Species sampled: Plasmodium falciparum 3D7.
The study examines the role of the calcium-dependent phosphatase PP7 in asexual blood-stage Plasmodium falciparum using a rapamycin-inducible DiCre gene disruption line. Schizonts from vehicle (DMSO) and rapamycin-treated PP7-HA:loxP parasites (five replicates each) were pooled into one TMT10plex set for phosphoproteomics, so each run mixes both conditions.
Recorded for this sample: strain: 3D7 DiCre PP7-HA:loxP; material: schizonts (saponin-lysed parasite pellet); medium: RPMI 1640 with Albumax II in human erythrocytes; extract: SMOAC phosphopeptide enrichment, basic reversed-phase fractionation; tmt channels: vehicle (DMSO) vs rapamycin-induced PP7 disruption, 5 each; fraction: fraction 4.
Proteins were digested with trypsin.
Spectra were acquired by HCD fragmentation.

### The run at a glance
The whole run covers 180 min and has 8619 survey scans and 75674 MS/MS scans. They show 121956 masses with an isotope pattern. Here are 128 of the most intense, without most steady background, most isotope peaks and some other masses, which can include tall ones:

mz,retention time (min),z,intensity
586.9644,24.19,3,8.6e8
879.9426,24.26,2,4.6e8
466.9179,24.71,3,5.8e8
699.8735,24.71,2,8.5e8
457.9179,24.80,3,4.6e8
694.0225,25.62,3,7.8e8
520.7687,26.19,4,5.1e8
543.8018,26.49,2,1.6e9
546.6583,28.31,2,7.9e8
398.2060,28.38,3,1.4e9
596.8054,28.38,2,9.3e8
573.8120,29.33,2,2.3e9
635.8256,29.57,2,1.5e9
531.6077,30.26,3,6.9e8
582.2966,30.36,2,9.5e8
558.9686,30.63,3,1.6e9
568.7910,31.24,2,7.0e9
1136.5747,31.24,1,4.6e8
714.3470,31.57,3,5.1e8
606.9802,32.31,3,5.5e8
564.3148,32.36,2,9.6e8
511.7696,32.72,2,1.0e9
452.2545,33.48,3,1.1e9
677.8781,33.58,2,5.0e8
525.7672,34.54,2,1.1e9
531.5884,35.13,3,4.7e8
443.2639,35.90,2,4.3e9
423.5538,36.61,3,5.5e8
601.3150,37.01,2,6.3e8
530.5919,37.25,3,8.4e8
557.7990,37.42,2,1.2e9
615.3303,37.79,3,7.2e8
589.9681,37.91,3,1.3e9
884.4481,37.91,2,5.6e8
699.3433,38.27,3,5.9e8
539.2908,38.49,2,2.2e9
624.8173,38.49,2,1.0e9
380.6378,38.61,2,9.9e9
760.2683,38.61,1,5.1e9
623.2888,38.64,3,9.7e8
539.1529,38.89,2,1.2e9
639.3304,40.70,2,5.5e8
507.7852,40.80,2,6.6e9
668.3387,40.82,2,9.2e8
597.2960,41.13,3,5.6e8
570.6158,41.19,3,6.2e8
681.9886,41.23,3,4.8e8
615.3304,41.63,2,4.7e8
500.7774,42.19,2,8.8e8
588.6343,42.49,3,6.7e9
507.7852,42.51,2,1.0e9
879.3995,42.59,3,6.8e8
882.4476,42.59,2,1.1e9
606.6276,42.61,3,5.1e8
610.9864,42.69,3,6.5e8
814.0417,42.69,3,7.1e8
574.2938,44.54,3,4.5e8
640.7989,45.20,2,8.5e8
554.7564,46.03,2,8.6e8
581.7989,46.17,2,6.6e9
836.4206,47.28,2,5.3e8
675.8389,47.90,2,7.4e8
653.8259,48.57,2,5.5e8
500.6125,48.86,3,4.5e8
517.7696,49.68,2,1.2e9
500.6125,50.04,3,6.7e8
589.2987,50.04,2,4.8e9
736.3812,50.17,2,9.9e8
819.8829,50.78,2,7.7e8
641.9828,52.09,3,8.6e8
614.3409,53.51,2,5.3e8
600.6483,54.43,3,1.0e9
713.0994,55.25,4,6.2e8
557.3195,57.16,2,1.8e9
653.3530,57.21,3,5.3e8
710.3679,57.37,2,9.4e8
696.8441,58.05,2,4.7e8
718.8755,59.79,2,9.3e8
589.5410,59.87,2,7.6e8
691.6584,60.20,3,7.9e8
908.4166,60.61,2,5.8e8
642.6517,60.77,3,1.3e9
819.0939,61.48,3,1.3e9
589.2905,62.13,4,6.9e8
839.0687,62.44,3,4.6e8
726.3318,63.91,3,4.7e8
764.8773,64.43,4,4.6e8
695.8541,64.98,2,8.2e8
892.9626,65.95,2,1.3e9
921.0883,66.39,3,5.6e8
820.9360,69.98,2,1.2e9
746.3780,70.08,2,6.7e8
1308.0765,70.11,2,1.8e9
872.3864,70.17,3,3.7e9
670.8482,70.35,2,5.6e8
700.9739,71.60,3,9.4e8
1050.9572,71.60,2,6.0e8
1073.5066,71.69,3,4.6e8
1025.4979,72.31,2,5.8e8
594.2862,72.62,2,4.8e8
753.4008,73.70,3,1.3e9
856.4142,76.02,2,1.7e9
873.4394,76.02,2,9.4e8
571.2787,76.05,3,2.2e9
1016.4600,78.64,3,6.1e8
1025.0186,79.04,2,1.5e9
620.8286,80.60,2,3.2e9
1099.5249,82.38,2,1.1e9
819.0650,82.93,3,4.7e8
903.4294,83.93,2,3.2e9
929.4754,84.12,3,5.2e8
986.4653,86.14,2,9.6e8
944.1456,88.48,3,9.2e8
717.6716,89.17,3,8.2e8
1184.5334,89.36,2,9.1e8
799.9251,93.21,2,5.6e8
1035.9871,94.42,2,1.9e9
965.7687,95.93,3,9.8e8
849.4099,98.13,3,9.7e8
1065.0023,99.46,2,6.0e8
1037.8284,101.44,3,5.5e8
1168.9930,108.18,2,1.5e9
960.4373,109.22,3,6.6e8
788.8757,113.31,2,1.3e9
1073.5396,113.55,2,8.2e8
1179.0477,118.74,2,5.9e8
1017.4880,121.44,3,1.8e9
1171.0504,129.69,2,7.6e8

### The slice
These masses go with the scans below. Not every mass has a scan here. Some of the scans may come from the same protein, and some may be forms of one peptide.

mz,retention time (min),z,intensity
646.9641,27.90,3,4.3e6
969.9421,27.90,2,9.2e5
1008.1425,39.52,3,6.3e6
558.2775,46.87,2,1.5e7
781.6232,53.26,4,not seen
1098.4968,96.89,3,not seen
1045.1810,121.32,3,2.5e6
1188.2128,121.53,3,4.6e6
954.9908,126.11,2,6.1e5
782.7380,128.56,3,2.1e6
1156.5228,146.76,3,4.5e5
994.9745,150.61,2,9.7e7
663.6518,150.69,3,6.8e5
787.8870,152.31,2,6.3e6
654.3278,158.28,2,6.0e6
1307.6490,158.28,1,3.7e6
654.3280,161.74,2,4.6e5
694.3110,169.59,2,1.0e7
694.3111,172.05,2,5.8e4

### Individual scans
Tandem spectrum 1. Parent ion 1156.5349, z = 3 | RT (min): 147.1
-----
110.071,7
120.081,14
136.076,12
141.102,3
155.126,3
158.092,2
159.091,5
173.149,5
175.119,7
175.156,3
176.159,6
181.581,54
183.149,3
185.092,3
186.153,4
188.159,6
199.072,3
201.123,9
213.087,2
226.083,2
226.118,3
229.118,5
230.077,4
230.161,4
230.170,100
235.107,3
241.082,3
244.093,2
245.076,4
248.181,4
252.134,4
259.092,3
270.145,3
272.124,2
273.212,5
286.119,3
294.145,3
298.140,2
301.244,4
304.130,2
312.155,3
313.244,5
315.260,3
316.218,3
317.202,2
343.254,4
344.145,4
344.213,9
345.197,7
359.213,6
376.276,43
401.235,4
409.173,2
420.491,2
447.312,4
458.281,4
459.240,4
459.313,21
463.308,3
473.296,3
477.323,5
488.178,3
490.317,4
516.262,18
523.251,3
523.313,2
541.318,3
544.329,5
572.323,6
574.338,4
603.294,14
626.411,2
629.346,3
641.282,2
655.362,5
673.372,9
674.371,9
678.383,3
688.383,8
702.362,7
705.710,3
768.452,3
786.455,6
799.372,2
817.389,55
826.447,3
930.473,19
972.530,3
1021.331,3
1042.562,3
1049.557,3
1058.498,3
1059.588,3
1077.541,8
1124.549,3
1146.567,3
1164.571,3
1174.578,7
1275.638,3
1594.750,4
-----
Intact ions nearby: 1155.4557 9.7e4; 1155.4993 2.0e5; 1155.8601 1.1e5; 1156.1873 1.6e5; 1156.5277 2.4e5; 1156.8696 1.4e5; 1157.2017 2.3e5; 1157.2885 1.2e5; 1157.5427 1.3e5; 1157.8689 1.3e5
Peptide matches: no confident match

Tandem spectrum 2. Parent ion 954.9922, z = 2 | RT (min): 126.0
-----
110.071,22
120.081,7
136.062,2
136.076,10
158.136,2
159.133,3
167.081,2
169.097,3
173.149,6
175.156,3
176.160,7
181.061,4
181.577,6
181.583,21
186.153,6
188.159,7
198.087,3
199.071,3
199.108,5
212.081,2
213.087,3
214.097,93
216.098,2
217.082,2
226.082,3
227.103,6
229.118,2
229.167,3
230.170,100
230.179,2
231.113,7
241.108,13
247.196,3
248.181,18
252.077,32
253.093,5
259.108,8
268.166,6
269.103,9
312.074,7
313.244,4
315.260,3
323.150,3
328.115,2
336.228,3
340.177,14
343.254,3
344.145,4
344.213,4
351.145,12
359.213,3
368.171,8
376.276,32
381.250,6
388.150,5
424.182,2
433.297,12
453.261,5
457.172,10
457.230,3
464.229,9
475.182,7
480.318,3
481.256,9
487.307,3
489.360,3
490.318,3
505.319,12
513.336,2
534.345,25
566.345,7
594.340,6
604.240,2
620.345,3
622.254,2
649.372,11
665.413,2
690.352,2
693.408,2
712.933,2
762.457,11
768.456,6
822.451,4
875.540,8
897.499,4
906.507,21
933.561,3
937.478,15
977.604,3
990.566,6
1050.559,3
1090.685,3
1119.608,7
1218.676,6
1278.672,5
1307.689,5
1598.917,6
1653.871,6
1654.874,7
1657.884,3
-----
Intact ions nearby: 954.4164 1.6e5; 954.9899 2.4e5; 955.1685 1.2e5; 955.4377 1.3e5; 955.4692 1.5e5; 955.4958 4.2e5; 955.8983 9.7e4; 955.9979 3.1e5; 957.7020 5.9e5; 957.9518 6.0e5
Peptide matches:
1. (+42.01)-S(+79.97)FESFVLK(+229.16)DEK(+229.16) | 85%
Source protein: Magnesium transporter (PF3D7_1304200.1, A0A143ZWJ6)
Peaks accounted for: 120.08 immonium F; 230.17 cleaved tag; 259.11 b2-H3PO4; 376.28 y1; 388.15 b3-H3PO4; 475.18 b4-H3PO4; 487.31 y2-H2O; 505.32 y2; 620.35 y3; 622.25 b5-H3PO4; 977.60 y4; 1090.69 y5

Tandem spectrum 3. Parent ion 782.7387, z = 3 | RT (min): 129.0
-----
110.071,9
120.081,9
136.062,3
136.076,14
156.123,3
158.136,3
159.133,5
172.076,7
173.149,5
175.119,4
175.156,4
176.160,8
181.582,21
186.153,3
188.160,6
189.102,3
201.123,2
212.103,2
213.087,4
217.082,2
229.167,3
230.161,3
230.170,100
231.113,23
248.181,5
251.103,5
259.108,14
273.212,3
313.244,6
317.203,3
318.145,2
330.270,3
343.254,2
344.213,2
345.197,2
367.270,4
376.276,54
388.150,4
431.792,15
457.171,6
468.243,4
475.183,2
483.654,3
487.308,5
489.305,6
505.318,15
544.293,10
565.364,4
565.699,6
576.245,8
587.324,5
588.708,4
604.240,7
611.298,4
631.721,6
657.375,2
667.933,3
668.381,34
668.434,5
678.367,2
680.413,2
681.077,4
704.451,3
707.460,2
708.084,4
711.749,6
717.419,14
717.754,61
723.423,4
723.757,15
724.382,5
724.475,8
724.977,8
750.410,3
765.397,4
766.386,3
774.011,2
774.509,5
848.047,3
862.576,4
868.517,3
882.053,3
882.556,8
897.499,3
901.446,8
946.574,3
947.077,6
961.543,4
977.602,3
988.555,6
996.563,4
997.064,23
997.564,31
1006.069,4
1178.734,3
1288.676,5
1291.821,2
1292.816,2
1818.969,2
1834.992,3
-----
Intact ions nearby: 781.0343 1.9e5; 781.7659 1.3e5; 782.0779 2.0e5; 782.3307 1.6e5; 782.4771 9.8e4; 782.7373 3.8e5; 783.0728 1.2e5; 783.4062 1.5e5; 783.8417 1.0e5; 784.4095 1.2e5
Peptide matches:
1. (+42.01)-S(+79.97)FES(+79.97)FVLK(+229.16)DEK(+229.16)K(+229.16) | 99%
Source protein: Magnesium transporter (PF3D7_1304200.1, A0A143ZWJ6)
Peaks accounted for: 120.08 immonium F; 230.17 cleaved tag; 259.11 b2-H3PO4; 367.27 y2++; 376.28 y1; 388.15 b3-H3PO4; 431.79 y3++; 489.31 y4++; 667.93 y5++; 668.43 y5++ isotope; 724.48 y6++; 724.98 y6++ isotope; 774.01 y7++; 862.58 y3; 882.05 y9-H3PO4++; 946.57 y10-H3PO4++; 947.08 y10-H3PO4++ isotope; 977.60 y4

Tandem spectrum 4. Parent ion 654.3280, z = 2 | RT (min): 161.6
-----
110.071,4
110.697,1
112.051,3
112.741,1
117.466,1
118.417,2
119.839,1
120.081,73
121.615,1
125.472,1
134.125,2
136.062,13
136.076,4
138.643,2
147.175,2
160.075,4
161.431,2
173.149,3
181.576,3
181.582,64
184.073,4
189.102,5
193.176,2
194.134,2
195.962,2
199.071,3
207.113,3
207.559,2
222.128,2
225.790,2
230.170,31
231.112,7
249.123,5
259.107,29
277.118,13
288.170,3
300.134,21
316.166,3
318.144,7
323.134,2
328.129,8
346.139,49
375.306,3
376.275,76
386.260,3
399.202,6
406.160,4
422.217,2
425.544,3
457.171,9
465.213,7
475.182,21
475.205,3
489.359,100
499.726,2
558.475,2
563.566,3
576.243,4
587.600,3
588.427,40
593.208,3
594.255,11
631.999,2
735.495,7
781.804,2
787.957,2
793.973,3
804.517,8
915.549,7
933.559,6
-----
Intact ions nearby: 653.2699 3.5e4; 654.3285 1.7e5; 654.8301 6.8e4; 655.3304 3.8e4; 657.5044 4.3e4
Peptide matches:
1. (+42.01)-SFES(+79.97)FVLK(+229.16) | 99%
Source protein: Magnesium transporter (PF3D7_1304200.1, A0A143ZWJ6)
Peaks accounted for: 120.08 immonium F; 230.17 cleaved tag; 249.12 a2; 259.11 b2-H2O; 277.12 b2; 376.28 y1; 406.16 b3; 475.18 b4-H3PO4; 489.36 y2; 588.43 y3; 735.50 y4; 804.52 y5-H3PO4; 933.56 y6-H3PO4

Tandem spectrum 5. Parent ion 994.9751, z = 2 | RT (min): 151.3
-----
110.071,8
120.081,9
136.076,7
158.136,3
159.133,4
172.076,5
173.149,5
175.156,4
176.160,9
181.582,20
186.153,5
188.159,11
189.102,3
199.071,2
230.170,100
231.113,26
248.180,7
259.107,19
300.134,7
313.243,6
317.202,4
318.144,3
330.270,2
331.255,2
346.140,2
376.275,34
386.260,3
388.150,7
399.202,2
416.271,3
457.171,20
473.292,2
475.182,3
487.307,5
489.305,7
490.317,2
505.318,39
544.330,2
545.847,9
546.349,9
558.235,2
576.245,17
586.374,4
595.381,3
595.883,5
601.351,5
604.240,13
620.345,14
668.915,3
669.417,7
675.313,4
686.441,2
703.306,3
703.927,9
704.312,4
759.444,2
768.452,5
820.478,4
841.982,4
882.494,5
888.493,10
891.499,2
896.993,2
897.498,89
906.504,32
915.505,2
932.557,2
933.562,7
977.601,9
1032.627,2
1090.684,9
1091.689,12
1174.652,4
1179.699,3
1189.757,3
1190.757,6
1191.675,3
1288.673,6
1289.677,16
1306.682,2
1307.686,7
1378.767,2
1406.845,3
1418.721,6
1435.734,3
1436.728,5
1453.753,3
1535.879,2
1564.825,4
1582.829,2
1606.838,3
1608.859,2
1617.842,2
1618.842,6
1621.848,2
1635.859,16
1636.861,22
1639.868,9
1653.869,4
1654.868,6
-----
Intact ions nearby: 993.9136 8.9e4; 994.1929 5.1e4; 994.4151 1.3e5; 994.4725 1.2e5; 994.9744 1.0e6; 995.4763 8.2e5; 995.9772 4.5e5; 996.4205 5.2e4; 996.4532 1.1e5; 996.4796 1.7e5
Against scan 2, the neutral mass is about 79.97 Da heavier. Shared peaks include scan 2's y1, y2, y3, y4 and y5.
Peptide matches:
1. (+42.01)-S(+79.97)FES(+79.97)FVLK(+229.16)DEK(+229.16) | 99%
Source protein: Magnesium transporter (PF3D7_1304200.1, A0A143ZWJ6)
Peaks accounted for: 120.08 immonium F; 230.17 cleaved tag; 259.11 b2-H3PO4; 376.28 y1; 388.15 b3-H3PO4; 487.31 y2-H2O; 505.32 y2; 545.85 y5++; 546.35 y5++ isotope; 586.37 y6-H2O++; 595.38 y6++; 620.35 y3; 668.92 y7++; 977.60 y4; 1090.68 y5; 1091.69 y5 isotope; 1189.76 y6

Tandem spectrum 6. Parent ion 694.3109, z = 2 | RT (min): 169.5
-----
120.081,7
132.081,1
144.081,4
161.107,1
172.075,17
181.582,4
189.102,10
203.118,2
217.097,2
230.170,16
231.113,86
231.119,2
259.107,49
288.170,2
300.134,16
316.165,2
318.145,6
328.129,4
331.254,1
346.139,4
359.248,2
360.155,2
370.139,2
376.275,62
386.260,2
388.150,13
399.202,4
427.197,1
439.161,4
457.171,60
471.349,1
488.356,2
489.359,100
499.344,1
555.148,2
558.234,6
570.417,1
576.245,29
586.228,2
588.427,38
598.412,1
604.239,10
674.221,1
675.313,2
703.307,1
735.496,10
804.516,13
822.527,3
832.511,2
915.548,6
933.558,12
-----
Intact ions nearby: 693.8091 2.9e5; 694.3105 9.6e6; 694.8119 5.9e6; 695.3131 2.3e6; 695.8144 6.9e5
Against scan 4, the neutral mass is about 79.97 Da heavier. Shared peaks include that scan's y1, y2, y3 and y4.
Peptide matches:
1. (+42.01)-S(+79.97)FES(+79.97)FVLK(+229.16) | 99%
Source protein: Magnesium transporter (PF3D7_1304200.1, A0A143ZWJ6)
Peaks accounted for: 120.08 immonium F; 230.17 cleaved tag; 259.11 b2-H3PO4; 359.25 y1-NH3; 376.28 y1; 388.15 b3-H3PO4; 471.35 y2-H2O; 489.36 y2; 555.15 b4-H3PO4; 570.42 y3-H2O; 588.43 y3; 735.50 y4; 804.52 y5-H3PO4; 933.56 y6-H3PO4

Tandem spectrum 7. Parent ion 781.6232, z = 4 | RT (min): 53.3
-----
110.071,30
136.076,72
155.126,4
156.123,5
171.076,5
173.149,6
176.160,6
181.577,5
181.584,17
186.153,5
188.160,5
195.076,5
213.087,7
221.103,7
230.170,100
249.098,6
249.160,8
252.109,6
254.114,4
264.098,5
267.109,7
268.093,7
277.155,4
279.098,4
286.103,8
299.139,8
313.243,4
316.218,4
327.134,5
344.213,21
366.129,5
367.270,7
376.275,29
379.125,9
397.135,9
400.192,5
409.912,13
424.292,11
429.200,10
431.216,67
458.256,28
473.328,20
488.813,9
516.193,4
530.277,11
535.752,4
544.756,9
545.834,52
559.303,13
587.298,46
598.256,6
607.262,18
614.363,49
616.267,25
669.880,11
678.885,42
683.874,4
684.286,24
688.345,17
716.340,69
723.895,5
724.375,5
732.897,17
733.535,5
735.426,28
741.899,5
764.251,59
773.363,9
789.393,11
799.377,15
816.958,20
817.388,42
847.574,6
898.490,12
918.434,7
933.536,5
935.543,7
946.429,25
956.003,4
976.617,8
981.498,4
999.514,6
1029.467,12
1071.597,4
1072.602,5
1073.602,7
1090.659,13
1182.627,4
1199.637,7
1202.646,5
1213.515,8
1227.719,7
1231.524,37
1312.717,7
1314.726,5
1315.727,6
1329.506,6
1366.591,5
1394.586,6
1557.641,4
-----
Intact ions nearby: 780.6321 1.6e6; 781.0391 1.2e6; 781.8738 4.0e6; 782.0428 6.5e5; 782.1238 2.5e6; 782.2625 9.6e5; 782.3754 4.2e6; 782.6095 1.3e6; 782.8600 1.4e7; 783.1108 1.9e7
Peptide matches: no confident match

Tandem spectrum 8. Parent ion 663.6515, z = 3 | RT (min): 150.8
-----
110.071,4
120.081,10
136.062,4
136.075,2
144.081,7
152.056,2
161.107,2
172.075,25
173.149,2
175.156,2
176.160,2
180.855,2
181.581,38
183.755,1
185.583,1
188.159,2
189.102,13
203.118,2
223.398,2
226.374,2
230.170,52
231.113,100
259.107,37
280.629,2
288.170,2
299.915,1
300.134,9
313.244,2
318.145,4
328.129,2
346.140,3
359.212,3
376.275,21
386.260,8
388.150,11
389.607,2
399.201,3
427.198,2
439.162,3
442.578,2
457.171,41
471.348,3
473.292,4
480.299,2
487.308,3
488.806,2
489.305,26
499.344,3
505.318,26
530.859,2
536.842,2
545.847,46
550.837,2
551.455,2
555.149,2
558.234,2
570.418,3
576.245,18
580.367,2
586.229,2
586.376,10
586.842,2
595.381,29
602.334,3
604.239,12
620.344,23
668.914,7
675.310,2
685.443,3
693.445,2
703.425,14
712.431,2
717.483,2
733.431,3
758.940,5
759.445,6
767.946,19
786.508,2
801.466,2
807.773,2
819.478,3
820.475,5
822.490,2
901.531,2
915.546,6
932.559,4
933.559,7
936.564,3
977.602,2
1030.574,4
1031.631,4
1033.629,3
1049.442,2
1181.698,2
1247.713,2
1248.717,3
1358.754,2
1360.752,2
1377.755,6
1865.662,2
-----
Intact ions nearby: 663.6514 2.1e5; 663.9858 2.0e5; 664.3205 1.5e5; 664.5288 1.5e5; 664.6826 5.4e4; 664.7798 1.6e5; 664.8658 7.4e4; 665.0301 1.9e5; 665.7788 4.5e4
Same neutral mass as scan 5, in a different charge state. The peaks in common include that scan's y1, y2, y3, y4, y5++, y6++ and y7++.
Peptide matches:
1. (+42.01)-S(+79.97)FES(+79.97)FVLK(+229.16)DEK(+229.16) | 99%
Source protein: Magnesium transporter (PF3D7_1304200.1, A0A143ZWJ6)
Peaks accounted for: 120.08 immonium F; 230.17 cleaved tag; 259.11 b2-H3PO4; 376.28 y1; 388.15 b3-H3PO4; 480.30 y4-H2O++; 487.31 y2-H2O; 489.31 y4++; 505.32 y2; 536.84 y5-H2O++; 545.85 y5++; 555.15 b4-H3PO4; 570.42 internal-VLK(+229.16); 586.38 y6-H2O++; 595.38 y6++; 602.33 y3-H2O; 620.34 y3; 668.91 y7++; 685.44 internal-VLK(+229.16)D; 703.43 y8-H3PO4++; 717.48 internal-FVLK(+229.16); 767.95 y9-H3PO4++; 977.60 y4

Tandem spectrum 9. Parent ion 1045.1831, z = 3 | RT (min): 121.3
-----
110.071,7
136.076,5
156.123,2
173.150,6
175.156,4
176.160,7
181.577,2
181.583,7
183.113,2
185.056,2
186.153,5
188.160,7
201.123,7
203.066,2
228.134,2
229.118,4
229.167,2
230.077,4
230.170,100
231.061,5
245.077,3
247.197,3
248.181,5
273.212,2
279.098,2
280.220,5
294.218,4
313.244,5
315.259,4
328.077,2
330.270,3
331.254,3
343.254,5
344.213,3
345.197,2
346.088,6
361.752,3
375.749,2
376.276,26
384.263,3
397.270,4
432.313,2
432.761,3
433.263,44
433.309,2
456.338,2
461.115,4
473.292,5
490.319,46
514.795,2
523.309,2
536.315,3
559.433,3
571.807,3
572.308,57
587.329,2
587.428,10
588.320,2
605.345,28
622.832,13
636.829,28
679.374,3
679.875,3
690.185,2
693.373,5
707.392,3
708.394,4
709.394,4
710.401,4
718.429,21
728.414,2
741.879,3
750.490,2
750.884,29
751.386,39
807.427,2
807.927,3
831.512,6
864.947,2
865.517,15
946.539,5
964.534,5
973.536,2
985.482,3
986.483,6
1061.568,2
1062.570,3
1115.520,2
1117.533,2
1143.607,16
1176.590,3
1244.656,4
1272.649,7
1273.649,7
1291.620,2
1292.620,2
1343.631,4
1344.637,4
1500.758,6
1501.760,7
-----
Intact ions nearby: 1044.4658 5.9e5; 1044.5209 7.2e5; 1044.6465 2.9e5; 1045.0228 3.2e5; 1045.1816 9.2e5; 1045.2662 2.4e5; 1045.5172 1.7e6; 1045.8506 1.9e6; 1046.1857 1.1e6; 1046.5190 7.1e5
Peptide matches:
1. (+229.16)-K(+229.16)YDYDEIDLNDDDDDIIDNK(+229.16) | 99%
Source protein: Magnesium transporter (PF3D7_1304200.1, A0A143ZWJ6)
Peaks accounted for: 136.08 immonium Y; 201.12 internal-ID-CO; 203.07 internal-DD-CO; 228.13 internal-LN; 229.12 internal-ID; 230.08 internal-ND; 230.17 cleaved tag; 231.06 internal-DD; 245.08 internal-DE; 279.10 internal-YD; 294.22 b1++; 346.09 internal-DDD; 375.75 b2++; 376.28 y1; 433.26 b3++; 461.12 internal-DDDD; 473.29 y2-NH3; 490.32 y2; 514.80 b4++; 559.43 a1; 572.31 b5++; 587.33 y3-H2O; 587.43 b1; 588.32 y3-NH3; 605.35 y3; 636.83 b6++; 693.37 b7++; 718.43 y4; 741.88 b8-H2O++; 750.49 b2; 750.88 b8++; 751.39 b8++ isotope; 807.43 b9++; 807.93 b9++ isotope; 831.51 y5; 865.52 b3; 946.54 y6; 1061.57 y7; 1062.57 y7 isotope; 1143.61 b5; 1176.59 y8; 1244.66 a6; 1272.65 b6; 1273.65 b6 isotope; 1291.62 y9; 1292.62 y9 isotope; 1500.76 b8; 1501.76 b8 isotope

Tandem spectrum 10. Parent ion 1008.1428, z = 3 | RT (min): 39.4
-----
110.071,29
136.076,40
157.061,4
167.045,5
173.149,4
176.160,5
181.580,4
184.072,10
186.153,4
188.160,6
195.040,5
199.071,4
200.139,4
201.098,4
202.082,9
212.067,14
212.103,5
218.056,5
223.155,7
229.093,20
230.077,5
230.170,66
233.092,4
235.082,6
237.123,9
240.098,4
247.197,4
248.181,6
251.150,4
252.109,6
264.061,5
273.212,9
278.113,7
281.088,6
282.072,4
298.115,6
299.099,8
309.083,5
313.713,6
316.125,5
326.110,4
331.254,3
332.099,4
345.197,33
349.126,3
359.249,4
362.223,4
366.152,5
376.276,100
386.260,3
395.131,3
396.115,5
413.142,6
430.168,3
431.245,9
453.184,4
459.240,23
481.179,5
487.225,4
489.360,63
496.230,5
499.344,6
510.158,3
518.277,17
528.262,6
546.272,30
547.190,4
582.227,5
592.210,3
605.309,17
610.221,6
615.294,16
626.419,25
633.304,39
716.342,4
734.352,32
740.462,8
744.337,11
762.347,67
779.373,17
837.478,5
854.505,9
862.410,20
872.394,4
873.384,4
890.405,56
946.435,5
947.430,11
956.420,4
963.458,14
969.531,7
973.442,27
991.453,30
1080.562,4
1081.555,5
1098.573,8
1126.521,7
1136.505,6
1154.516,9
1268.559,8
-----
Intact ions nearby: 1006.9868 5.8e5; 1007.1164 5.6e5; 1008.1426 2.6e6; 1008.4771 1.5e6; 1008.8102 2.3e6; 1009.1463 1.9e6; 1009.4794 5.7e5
Peptide matches:
1. (+229.16)-DNSSEQTYNNSNNNIEDNNHIK(+229.16) | 99%
Source protein: EF-hand calcium-binding domain-containing protein, putative (PF3D7_1463900, Q8IKJ8)
Peaks accounted for: 110.07 immonium H; 136.08 immonium Y; 184.07 internal-NS-H2O; 201.10 internal-NN-CO; 202.08 internal-NS; 223.16 internal-HI-CO; 229.09 internal-NN; 230.08 internal-DN; 230.17 cleaved tag; 251.15 internal-HI; 252.11 internal-NH; 278.11 internal-YN; 298.12 internal-NNS-H2O; 313.71 y3++; 316.13 internal-NNS; 345.20 b1; 359.25 y1-NH3; 362.22 y4-NH3++; 366.15 internal-NNH; 376.28 y1; 430.17 internal-NNSN; 431.25 a2; 459.24 b2; 481.18 internal-DNNH; 489.36 y2; 518.28 a3; 528.26 b3-H2O; 546.27 b3; 605.31 a4; 615.29 b4-H2O; 626.42 y3; 633.30 b4; 734.35 a5; 740.46 y4; 744.34 b5-H2O; 762.35 b5; 837.48 y5-NH3; 854.51 y5; 862.41 a6; 872.39 b6-H2O; 873.38 b6-NH3; 890.41 b6; 963.46 a7; 969.53 y6; 973.44 b7-H2O; 991.45 b7; 1080.56 y7-H2O; 1081.56 y7-NH3; 1098.57 y7; 1126.52 a8; 1136.51 b8-H2O; 1154.52 b8; 1268.56 b9

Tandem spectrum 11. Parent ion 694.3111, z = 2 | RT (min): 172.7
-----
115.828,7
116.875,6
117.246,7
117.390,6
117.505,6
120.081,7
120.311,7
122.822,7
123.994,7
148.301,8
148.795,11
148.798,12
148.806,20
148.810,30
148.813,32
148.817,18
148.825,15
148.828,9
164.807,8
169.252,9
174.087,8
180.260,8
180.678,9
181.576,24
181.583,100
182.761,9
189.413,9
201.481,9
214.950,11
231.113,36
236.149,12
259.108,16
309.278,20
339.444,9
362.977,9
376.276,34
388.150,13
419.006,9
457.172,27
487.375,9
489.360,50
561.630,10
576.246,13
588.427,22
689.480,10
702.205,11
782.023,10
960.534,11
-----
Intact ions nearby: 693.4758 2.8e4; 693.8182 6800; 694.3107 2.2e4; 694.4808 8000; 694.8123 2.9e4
The same precursor as scan 6, but 3 min later. Shared peaks include that scan's y1, y2 and y3.
Peptide matches:
1. (+42.01)-S(+79.97)FES(+79.97)FVLK(+229.16) | 99%
Source protein: Magnesium transporter (PF3D7_1304200.1, A0A143ZWJ6)
Peaks accounted for: 120.08 immonium F; 259.11 b2-H3PO4; 376.28 y1; 388.15 b3-H3PO4; 489.36 y2; 588.43 y3; 702.21 b5-H3PO4

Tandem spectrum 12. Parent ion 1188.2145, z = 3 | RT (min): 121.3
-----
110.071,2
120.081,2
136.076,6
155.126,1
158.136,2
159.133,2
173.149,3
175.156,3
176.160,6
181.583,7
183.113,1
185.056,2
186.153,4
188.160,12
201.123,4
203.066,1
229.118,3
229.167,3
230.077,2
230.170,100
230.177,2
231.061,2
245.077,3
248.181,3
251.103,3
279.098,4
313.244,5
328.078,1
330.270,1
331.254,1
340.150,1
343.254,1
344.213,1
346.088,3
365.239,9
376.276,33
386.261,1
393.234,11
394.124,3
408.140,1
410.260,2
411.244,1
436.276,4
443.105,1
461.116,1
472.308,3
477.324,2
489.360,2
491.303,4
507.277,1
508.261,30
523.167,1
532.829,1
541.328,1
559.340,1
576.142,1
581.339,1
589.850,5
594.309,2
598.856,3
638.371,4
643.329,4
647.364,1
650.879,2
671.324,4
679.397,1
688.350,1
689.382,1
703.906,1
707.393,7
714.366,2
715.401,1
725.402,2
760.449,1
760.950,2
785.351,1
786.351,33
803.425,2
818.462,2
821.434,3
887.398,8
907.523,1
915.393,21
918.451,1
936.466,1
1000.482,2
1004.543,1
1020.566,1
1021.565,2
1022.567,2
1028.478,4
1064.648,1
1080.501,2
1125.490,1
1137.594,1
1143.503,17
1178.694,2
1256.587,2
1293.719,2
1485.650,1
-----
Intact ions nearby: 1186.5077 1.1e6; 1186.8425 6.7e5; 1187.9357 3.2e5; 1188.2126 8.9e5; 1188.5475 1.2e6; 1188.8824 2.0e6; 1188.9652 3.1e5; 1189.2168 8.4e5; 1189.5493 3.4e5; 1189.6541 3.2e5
Peptide matches:
1. (+229.16)-YDYDEIDLNDDDDDIIDNK(+229.16)S(+79.97)FDK(+229.16) | 99%
Source protein: Magnesium transporter (PF3D7_1304200.1, A0A143ZWJ6)
Peaks accounted for: 120.08 immonium F; 136.08 immonium Y; 201.12 internal-ID-CO; 203.07 internal-DD-CO; 229.12 internal-ID; 230.08 internal-ND; 230.17 cleaved tag; 231.06 internal-DD; 245.08 internal-DE; 251.10 internal-DY-CO; 279.10 internal-DY; 346.09 internal-DDD; 365.24 a1; 376.28 y1; 393.23 b1; 394.12 internal-DYD; 408.14 internal-YDE; 461.12 internal-DDDD; 472.31 internal-NK(+229.16); 491.30 y2; 508.26 b2; 523.17 internal-DYDE; 532.83 y5-H3PO4++; 589.85 y6-H3PO4++; 638.37 y3; 643.33 a3; 647.36 y7-H3PO4++; 671.32 b3; 703.91 y8-H3PO4++; 707.39 y4-H3PO4; 760.45 y9-H3PO4++; 760.95 y9-H3PO4++ isotope; 786.35 b4; 887.40 a5; 915.39 b5; 1000.48 a6; 1028.48 b6; 1064.65 y5-H3PO4; 1125.49 b7-H2O; 1143.50 b7; 1178.69 y6-H3PO4; 1256.59 b8; 1293.72 y7-H3PO4; 1485.65 b10

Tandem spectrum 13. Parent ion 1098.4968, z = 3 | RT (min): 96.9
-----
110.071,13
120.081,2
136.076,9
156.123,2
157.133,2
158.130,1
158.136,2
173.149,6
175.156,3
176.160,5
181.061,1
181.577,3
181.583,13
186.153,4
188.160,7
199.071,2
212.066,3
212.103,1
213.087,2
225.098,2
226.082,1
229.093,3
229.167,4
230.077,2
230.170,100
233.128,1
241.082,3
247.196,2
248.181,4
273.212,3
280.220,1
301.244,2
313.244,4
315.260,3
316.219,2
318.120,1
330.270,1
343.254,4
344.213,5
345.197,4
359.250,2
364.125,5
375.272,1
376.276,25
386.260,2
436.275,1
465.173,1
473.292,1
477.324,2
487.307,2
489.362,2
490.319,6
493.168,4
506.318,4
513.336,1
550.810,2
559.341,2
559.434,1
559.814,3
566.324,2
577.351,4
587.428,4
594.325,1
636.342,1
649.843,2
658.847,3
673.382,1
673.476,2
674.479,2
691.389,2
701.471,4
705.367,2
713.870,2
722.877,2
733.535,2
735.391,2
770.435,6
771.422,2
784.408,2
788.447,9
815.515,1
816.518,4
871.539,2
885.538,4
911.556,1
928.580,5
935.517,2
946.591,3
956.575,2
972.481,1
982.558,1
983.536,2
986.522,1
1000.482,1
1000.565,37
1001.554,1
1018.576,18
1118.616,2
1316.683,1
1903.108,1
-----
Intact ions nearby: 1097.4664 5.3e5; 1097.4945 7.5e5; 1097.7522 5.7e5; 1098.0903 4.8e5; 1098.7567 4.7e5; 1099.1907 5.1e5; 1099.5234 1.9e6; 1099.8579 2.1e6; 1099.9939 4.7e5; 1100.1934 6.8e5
Peptide matches: unidentified

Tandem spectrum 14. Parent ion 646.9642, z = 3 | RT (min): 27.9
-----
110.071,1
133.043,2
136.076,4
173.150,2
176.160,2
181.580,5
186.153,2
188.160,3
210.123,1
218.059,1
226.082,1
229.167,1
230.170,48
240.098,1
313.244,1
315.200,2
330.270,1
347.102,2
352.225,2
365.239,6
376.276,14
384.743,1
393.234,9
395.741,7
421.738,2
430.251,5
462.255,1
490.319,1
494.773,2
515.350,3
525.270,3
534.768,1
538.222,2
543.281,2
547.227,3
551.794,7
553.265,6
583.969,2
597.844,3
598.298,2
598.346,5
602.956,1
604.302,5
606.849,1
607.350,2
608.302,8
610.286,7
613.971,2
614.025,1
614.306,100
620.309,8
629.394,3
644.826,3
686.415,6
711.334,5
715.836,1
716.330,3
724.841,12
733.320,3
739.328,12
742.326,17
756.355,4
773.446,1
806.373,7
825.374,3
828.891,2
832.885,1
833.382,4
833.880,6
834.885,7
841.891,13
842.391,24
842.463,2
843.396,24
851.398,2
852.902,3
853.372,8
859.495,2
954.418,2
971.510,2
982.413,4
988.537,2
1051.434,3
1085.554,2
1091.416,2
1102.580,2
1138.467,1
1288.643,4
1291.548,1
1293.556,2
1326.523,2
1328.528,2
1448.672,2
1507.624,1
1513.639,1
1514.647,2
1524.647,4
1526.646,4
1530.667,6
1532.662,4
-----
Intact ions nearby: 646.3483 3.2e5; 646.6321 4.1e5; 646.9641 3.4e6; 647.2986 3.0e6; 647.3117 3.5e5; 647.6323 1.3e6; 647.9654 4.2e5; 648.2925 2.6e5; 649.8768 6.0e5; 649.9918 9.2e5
Peptide matches:
1. (+229.16)-YC(+57.02)GENES(+79.97)SGNRK(+229.16) | 98%
Source protein: Uncharacterized protein (PF3D7_0314900, O97264)
Peaks accounted for: 133.04 immonium C(cam); 136.08 immonium Y; 218.06 internal-C(+57.02)G; 230.17 cleaved tag; 315.20 y3-NH3++; 347.10 internal-C(+57.02)GE; 352.23 y4++; 365.24 a1; 376.28 y1; 393.23 b1; 395.74 y5++; 430.25 y6-H3PO4++; 494.77 y7-H3PO4++; 515.35 y2-NH3; 525.27 a2; 551.79 y8-H3PO4++; 553.27 b2; 610.29 b3; 614.31 prec-H3PO4+++; 629.39 y3-NH3; 644.83 y10-H3PO4++; 686.42 y4-NH3; 711.33 a4; 724.84 y11-H3PO4++; 733.32 b11-H3PO4++; 739.33 b4; 773.45 y5-NH3; 825.37 a5; 853.37 b5; 859.50 y6-H3PO4; 954.42 a6; 982.41 b6; 988.54 y7-H3PO4; 1051.43 b7-H3PO4; 1102.58 y8-H3PO4; 1138.47 b8-H3PO4; 1288.64 y10-H3PO4; 1448.67 y11-H3PO4

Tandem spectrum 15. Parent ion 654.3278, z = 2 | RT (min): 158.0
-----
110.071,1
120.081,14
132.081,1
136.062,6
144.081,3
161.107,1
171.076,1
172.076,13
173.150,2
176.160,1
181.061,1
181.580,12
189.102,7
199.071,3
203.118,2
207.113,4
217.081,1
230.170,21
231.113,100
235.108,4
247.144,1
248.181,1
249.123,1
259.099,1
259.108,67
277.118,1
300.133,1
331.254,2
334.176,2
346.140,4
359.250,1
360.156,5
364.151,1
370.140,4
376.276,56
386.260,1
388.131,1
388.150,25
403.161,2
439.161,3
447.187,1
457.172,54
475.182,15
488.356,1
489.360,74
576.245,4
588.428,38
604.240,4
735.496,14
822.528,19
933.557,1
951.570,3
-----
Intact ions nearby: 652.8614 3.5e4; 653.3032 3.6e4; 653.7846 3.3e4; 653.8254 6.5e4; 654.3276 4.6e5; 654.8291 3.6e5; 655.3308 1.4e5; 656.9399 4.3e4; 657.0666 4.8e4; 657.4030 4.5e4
Same precursor as scan 4, but 4 min earlier. A modification may sit on another residue here, which would move the fragments between the two sites. Shared peaks include scan 4's y1, y2, y3 and y4.
Peptide matches:
1. (+42.01)-S(+79.97)FESFVLK(+229.16) | 99%
Source protein: Magnesium transporter (PF3D7_1304200.1, A0A143ZWJ6)
Peaks accounted for: 120.08 immonium F; 199.07 internal-ES-H2O; 207.11 internal-SF-CO; 217.08 internal-ES; 230.17 cleaved tag; 235.11 internal-SF; 247.14 internal-FV; 249.12 internal-FE-CO; 259.11 b2-H3PO4; 277.12 internal-FE; 334.18 internal-SFV; 346.14 internal-FES-H2O; 359.25 y1-NH3; 364.15 internal-FES; 376.28 y1; 388.15 b3-H3PO4; 475.18 b4-H3PO4; 489.36 y2; 588.43 y3; 735.50 y4; 822.53 y5; 933.56 y6-H2O; 951.57 y6

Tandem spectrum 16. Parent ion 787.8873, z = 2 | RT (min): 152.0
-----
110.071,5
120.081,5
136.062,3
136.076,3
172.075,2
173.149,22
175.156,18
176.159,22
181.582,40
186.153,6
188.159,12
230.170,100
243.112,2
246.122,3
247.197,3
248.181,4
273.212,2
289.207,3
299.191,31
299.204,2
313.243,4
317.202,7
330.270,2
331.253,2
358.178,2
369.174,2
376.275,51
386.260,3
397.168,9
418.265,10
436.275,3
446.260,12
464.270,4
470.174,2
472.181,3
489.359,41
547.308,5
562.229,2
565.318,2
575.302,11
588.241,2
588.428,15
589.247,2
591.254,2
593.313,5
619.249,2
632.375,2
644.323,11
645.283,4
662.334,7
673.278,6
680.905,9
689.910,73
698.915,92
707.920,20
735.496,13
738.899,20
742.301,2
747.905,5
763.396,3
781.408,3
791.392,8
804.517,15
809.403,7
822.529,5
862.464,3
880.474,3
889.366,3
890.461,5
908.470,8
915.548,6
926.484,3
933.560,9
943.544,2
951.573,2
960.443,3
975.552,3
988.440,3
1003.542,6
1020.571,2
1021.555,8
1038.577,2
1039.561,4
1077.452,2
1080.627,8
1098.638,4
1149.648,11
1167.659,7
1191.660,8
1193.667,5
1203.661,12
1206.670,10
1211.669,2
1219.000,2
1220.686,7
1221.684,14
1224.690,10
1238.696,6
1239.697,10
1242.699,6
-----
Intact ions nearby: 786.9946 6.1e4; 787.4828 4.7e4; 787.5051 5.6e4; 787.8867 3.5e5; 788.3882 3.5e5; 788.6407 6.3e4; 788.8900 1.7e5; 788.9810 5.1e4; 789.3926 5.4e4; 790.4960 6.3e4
Relative to scan 11, this peptide measures about 187.15 Da heavier. Recurring here: that scan's y1, y2 and y3.
Peptide matches:
1. (+229.16)-S(+79.97)FES(+79.97)FVLK(+229.16) | 99%
Source protein: Magnesium transporter (PF3D7_1304200.1, A0A143ZWJ6)
Peaks accounted for: 120.08 immonium F; 230.17 cleaved tag; 369.17 a1; 376.28 y1; 397.17 b1; 446.26 b2-H3PO4; 489.36 y2; 575.30 b3-H3PO4; 588.43 y3; 645.28 a3; 673.28 b3; 735.50 y4; 738.90 prec-H3PO4++; 742.30 b4-H3PO4; 804.52 y5-H3PO4; 889.37 b5-H3PO4; 933.56 y6-H3PO4; 988.44 b6-H3PO4; 1080.63 y7-H3PO4

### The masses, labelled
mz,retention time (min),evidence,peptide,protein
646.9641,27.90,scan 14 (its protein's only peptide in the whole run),(+229.16)-YC(+57.02)GENES(+79.97)SGNRK(+229.16),Uncharacterized protein (O97264) (rests on one peptide)
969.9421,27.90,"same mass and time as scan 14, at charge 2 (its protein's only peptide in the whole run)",(+229.16)-YC(+57.02)GENES(+79.97)SGNRK(+229.16),Uncharacterized protein (O97264) (rests on one peptide)
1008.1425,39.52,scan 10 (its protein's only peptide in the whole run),(+229.16)-DNSSEQTYNNSNNNIEDNNHIK(+229.16),"EF-hand calcium-binding domain-containing protein, putative (Q8IKJ8) (rests on one peptide)"
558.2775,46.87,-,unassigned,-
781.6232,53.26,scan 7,unassigned,-
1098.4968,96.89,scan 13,unassigned,-
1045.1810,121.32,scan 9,(+229.16)-K(+229.16)YDYDEIDLNDDDDDIIDNK(+229.16),Magnesium transporter (A0A143ZWJ6)
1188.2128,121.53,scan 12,(+229.16)-YDYDEIDLNDDDDDIIDNK(+229.16)S(+79.97)FDK(+229.16),Magnesium transporter (A0A143ZWJ6)
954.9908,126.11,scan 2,(+42.01)-S(+79.97)FESFVLK(+229.16)DEK(+229.16),Magnesium transporter (A0A143ZWJ6)
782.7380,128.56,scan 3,(+42.01)-S(+79.97)FES(+79.97)FVLK(+229.16)DEK(+229.16)K(+229.16),Magnesium transporter (A0A143ZWJ6)
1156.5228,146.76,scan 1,unassigned,-
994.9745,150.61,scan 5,(+42.01)-S(+79.97)FES(+79.97)FVLK(+229.16)DEK(+229.16),Magnesium transporter (A0A143ZWJ6)
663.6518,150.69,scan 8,(+42.01)-S(+79.97)FES(+79.97)FVLK(+229.16)DEK(+229.16),Magnesium transporter (A0A143ZWJ6)
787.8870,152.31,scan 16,(+229.16)-S(+79.97)FES(+79.97)FVLK(+229.16),Magnesium transporter (A0A143ZWJ6)
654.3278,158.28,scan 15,(+42.01)-S(+79.97)FESFVLK(+229.16),Magnesium transporter (A0A143ZWJ6)
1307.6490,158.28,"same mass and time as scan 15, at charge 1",(+42.01)-S(+79.97)FESFVLK(+229.16),Magnesium transporter (A0A143ZWJ6)
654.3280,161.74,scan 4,(+42.01)-SFES(+79.97)FVLK(+229.16),Magnesium transporter (A0A143ZWJ6)
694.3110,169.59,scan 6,(+42.01)-S(+79.97)FES(+79.97)FVLK(+229.16),Magnesium transporter (A0A143ZWJ6)
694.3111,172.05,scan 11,(+42.01)-S(+79.97)FES(+79.97)FVLK(+229.16),Magnesium transporter (A0A143ZWJ6)

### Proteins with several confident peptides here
- Scans 2, 3, 4, 5, 6, 8, 9, 11, 12, 15 and 16: 5 peptides of Magnesium transporter (PF3D7_1304200.1, A0A143ZWJ6). These scans cover residues 2-13 and 18-41 of its 468 residues.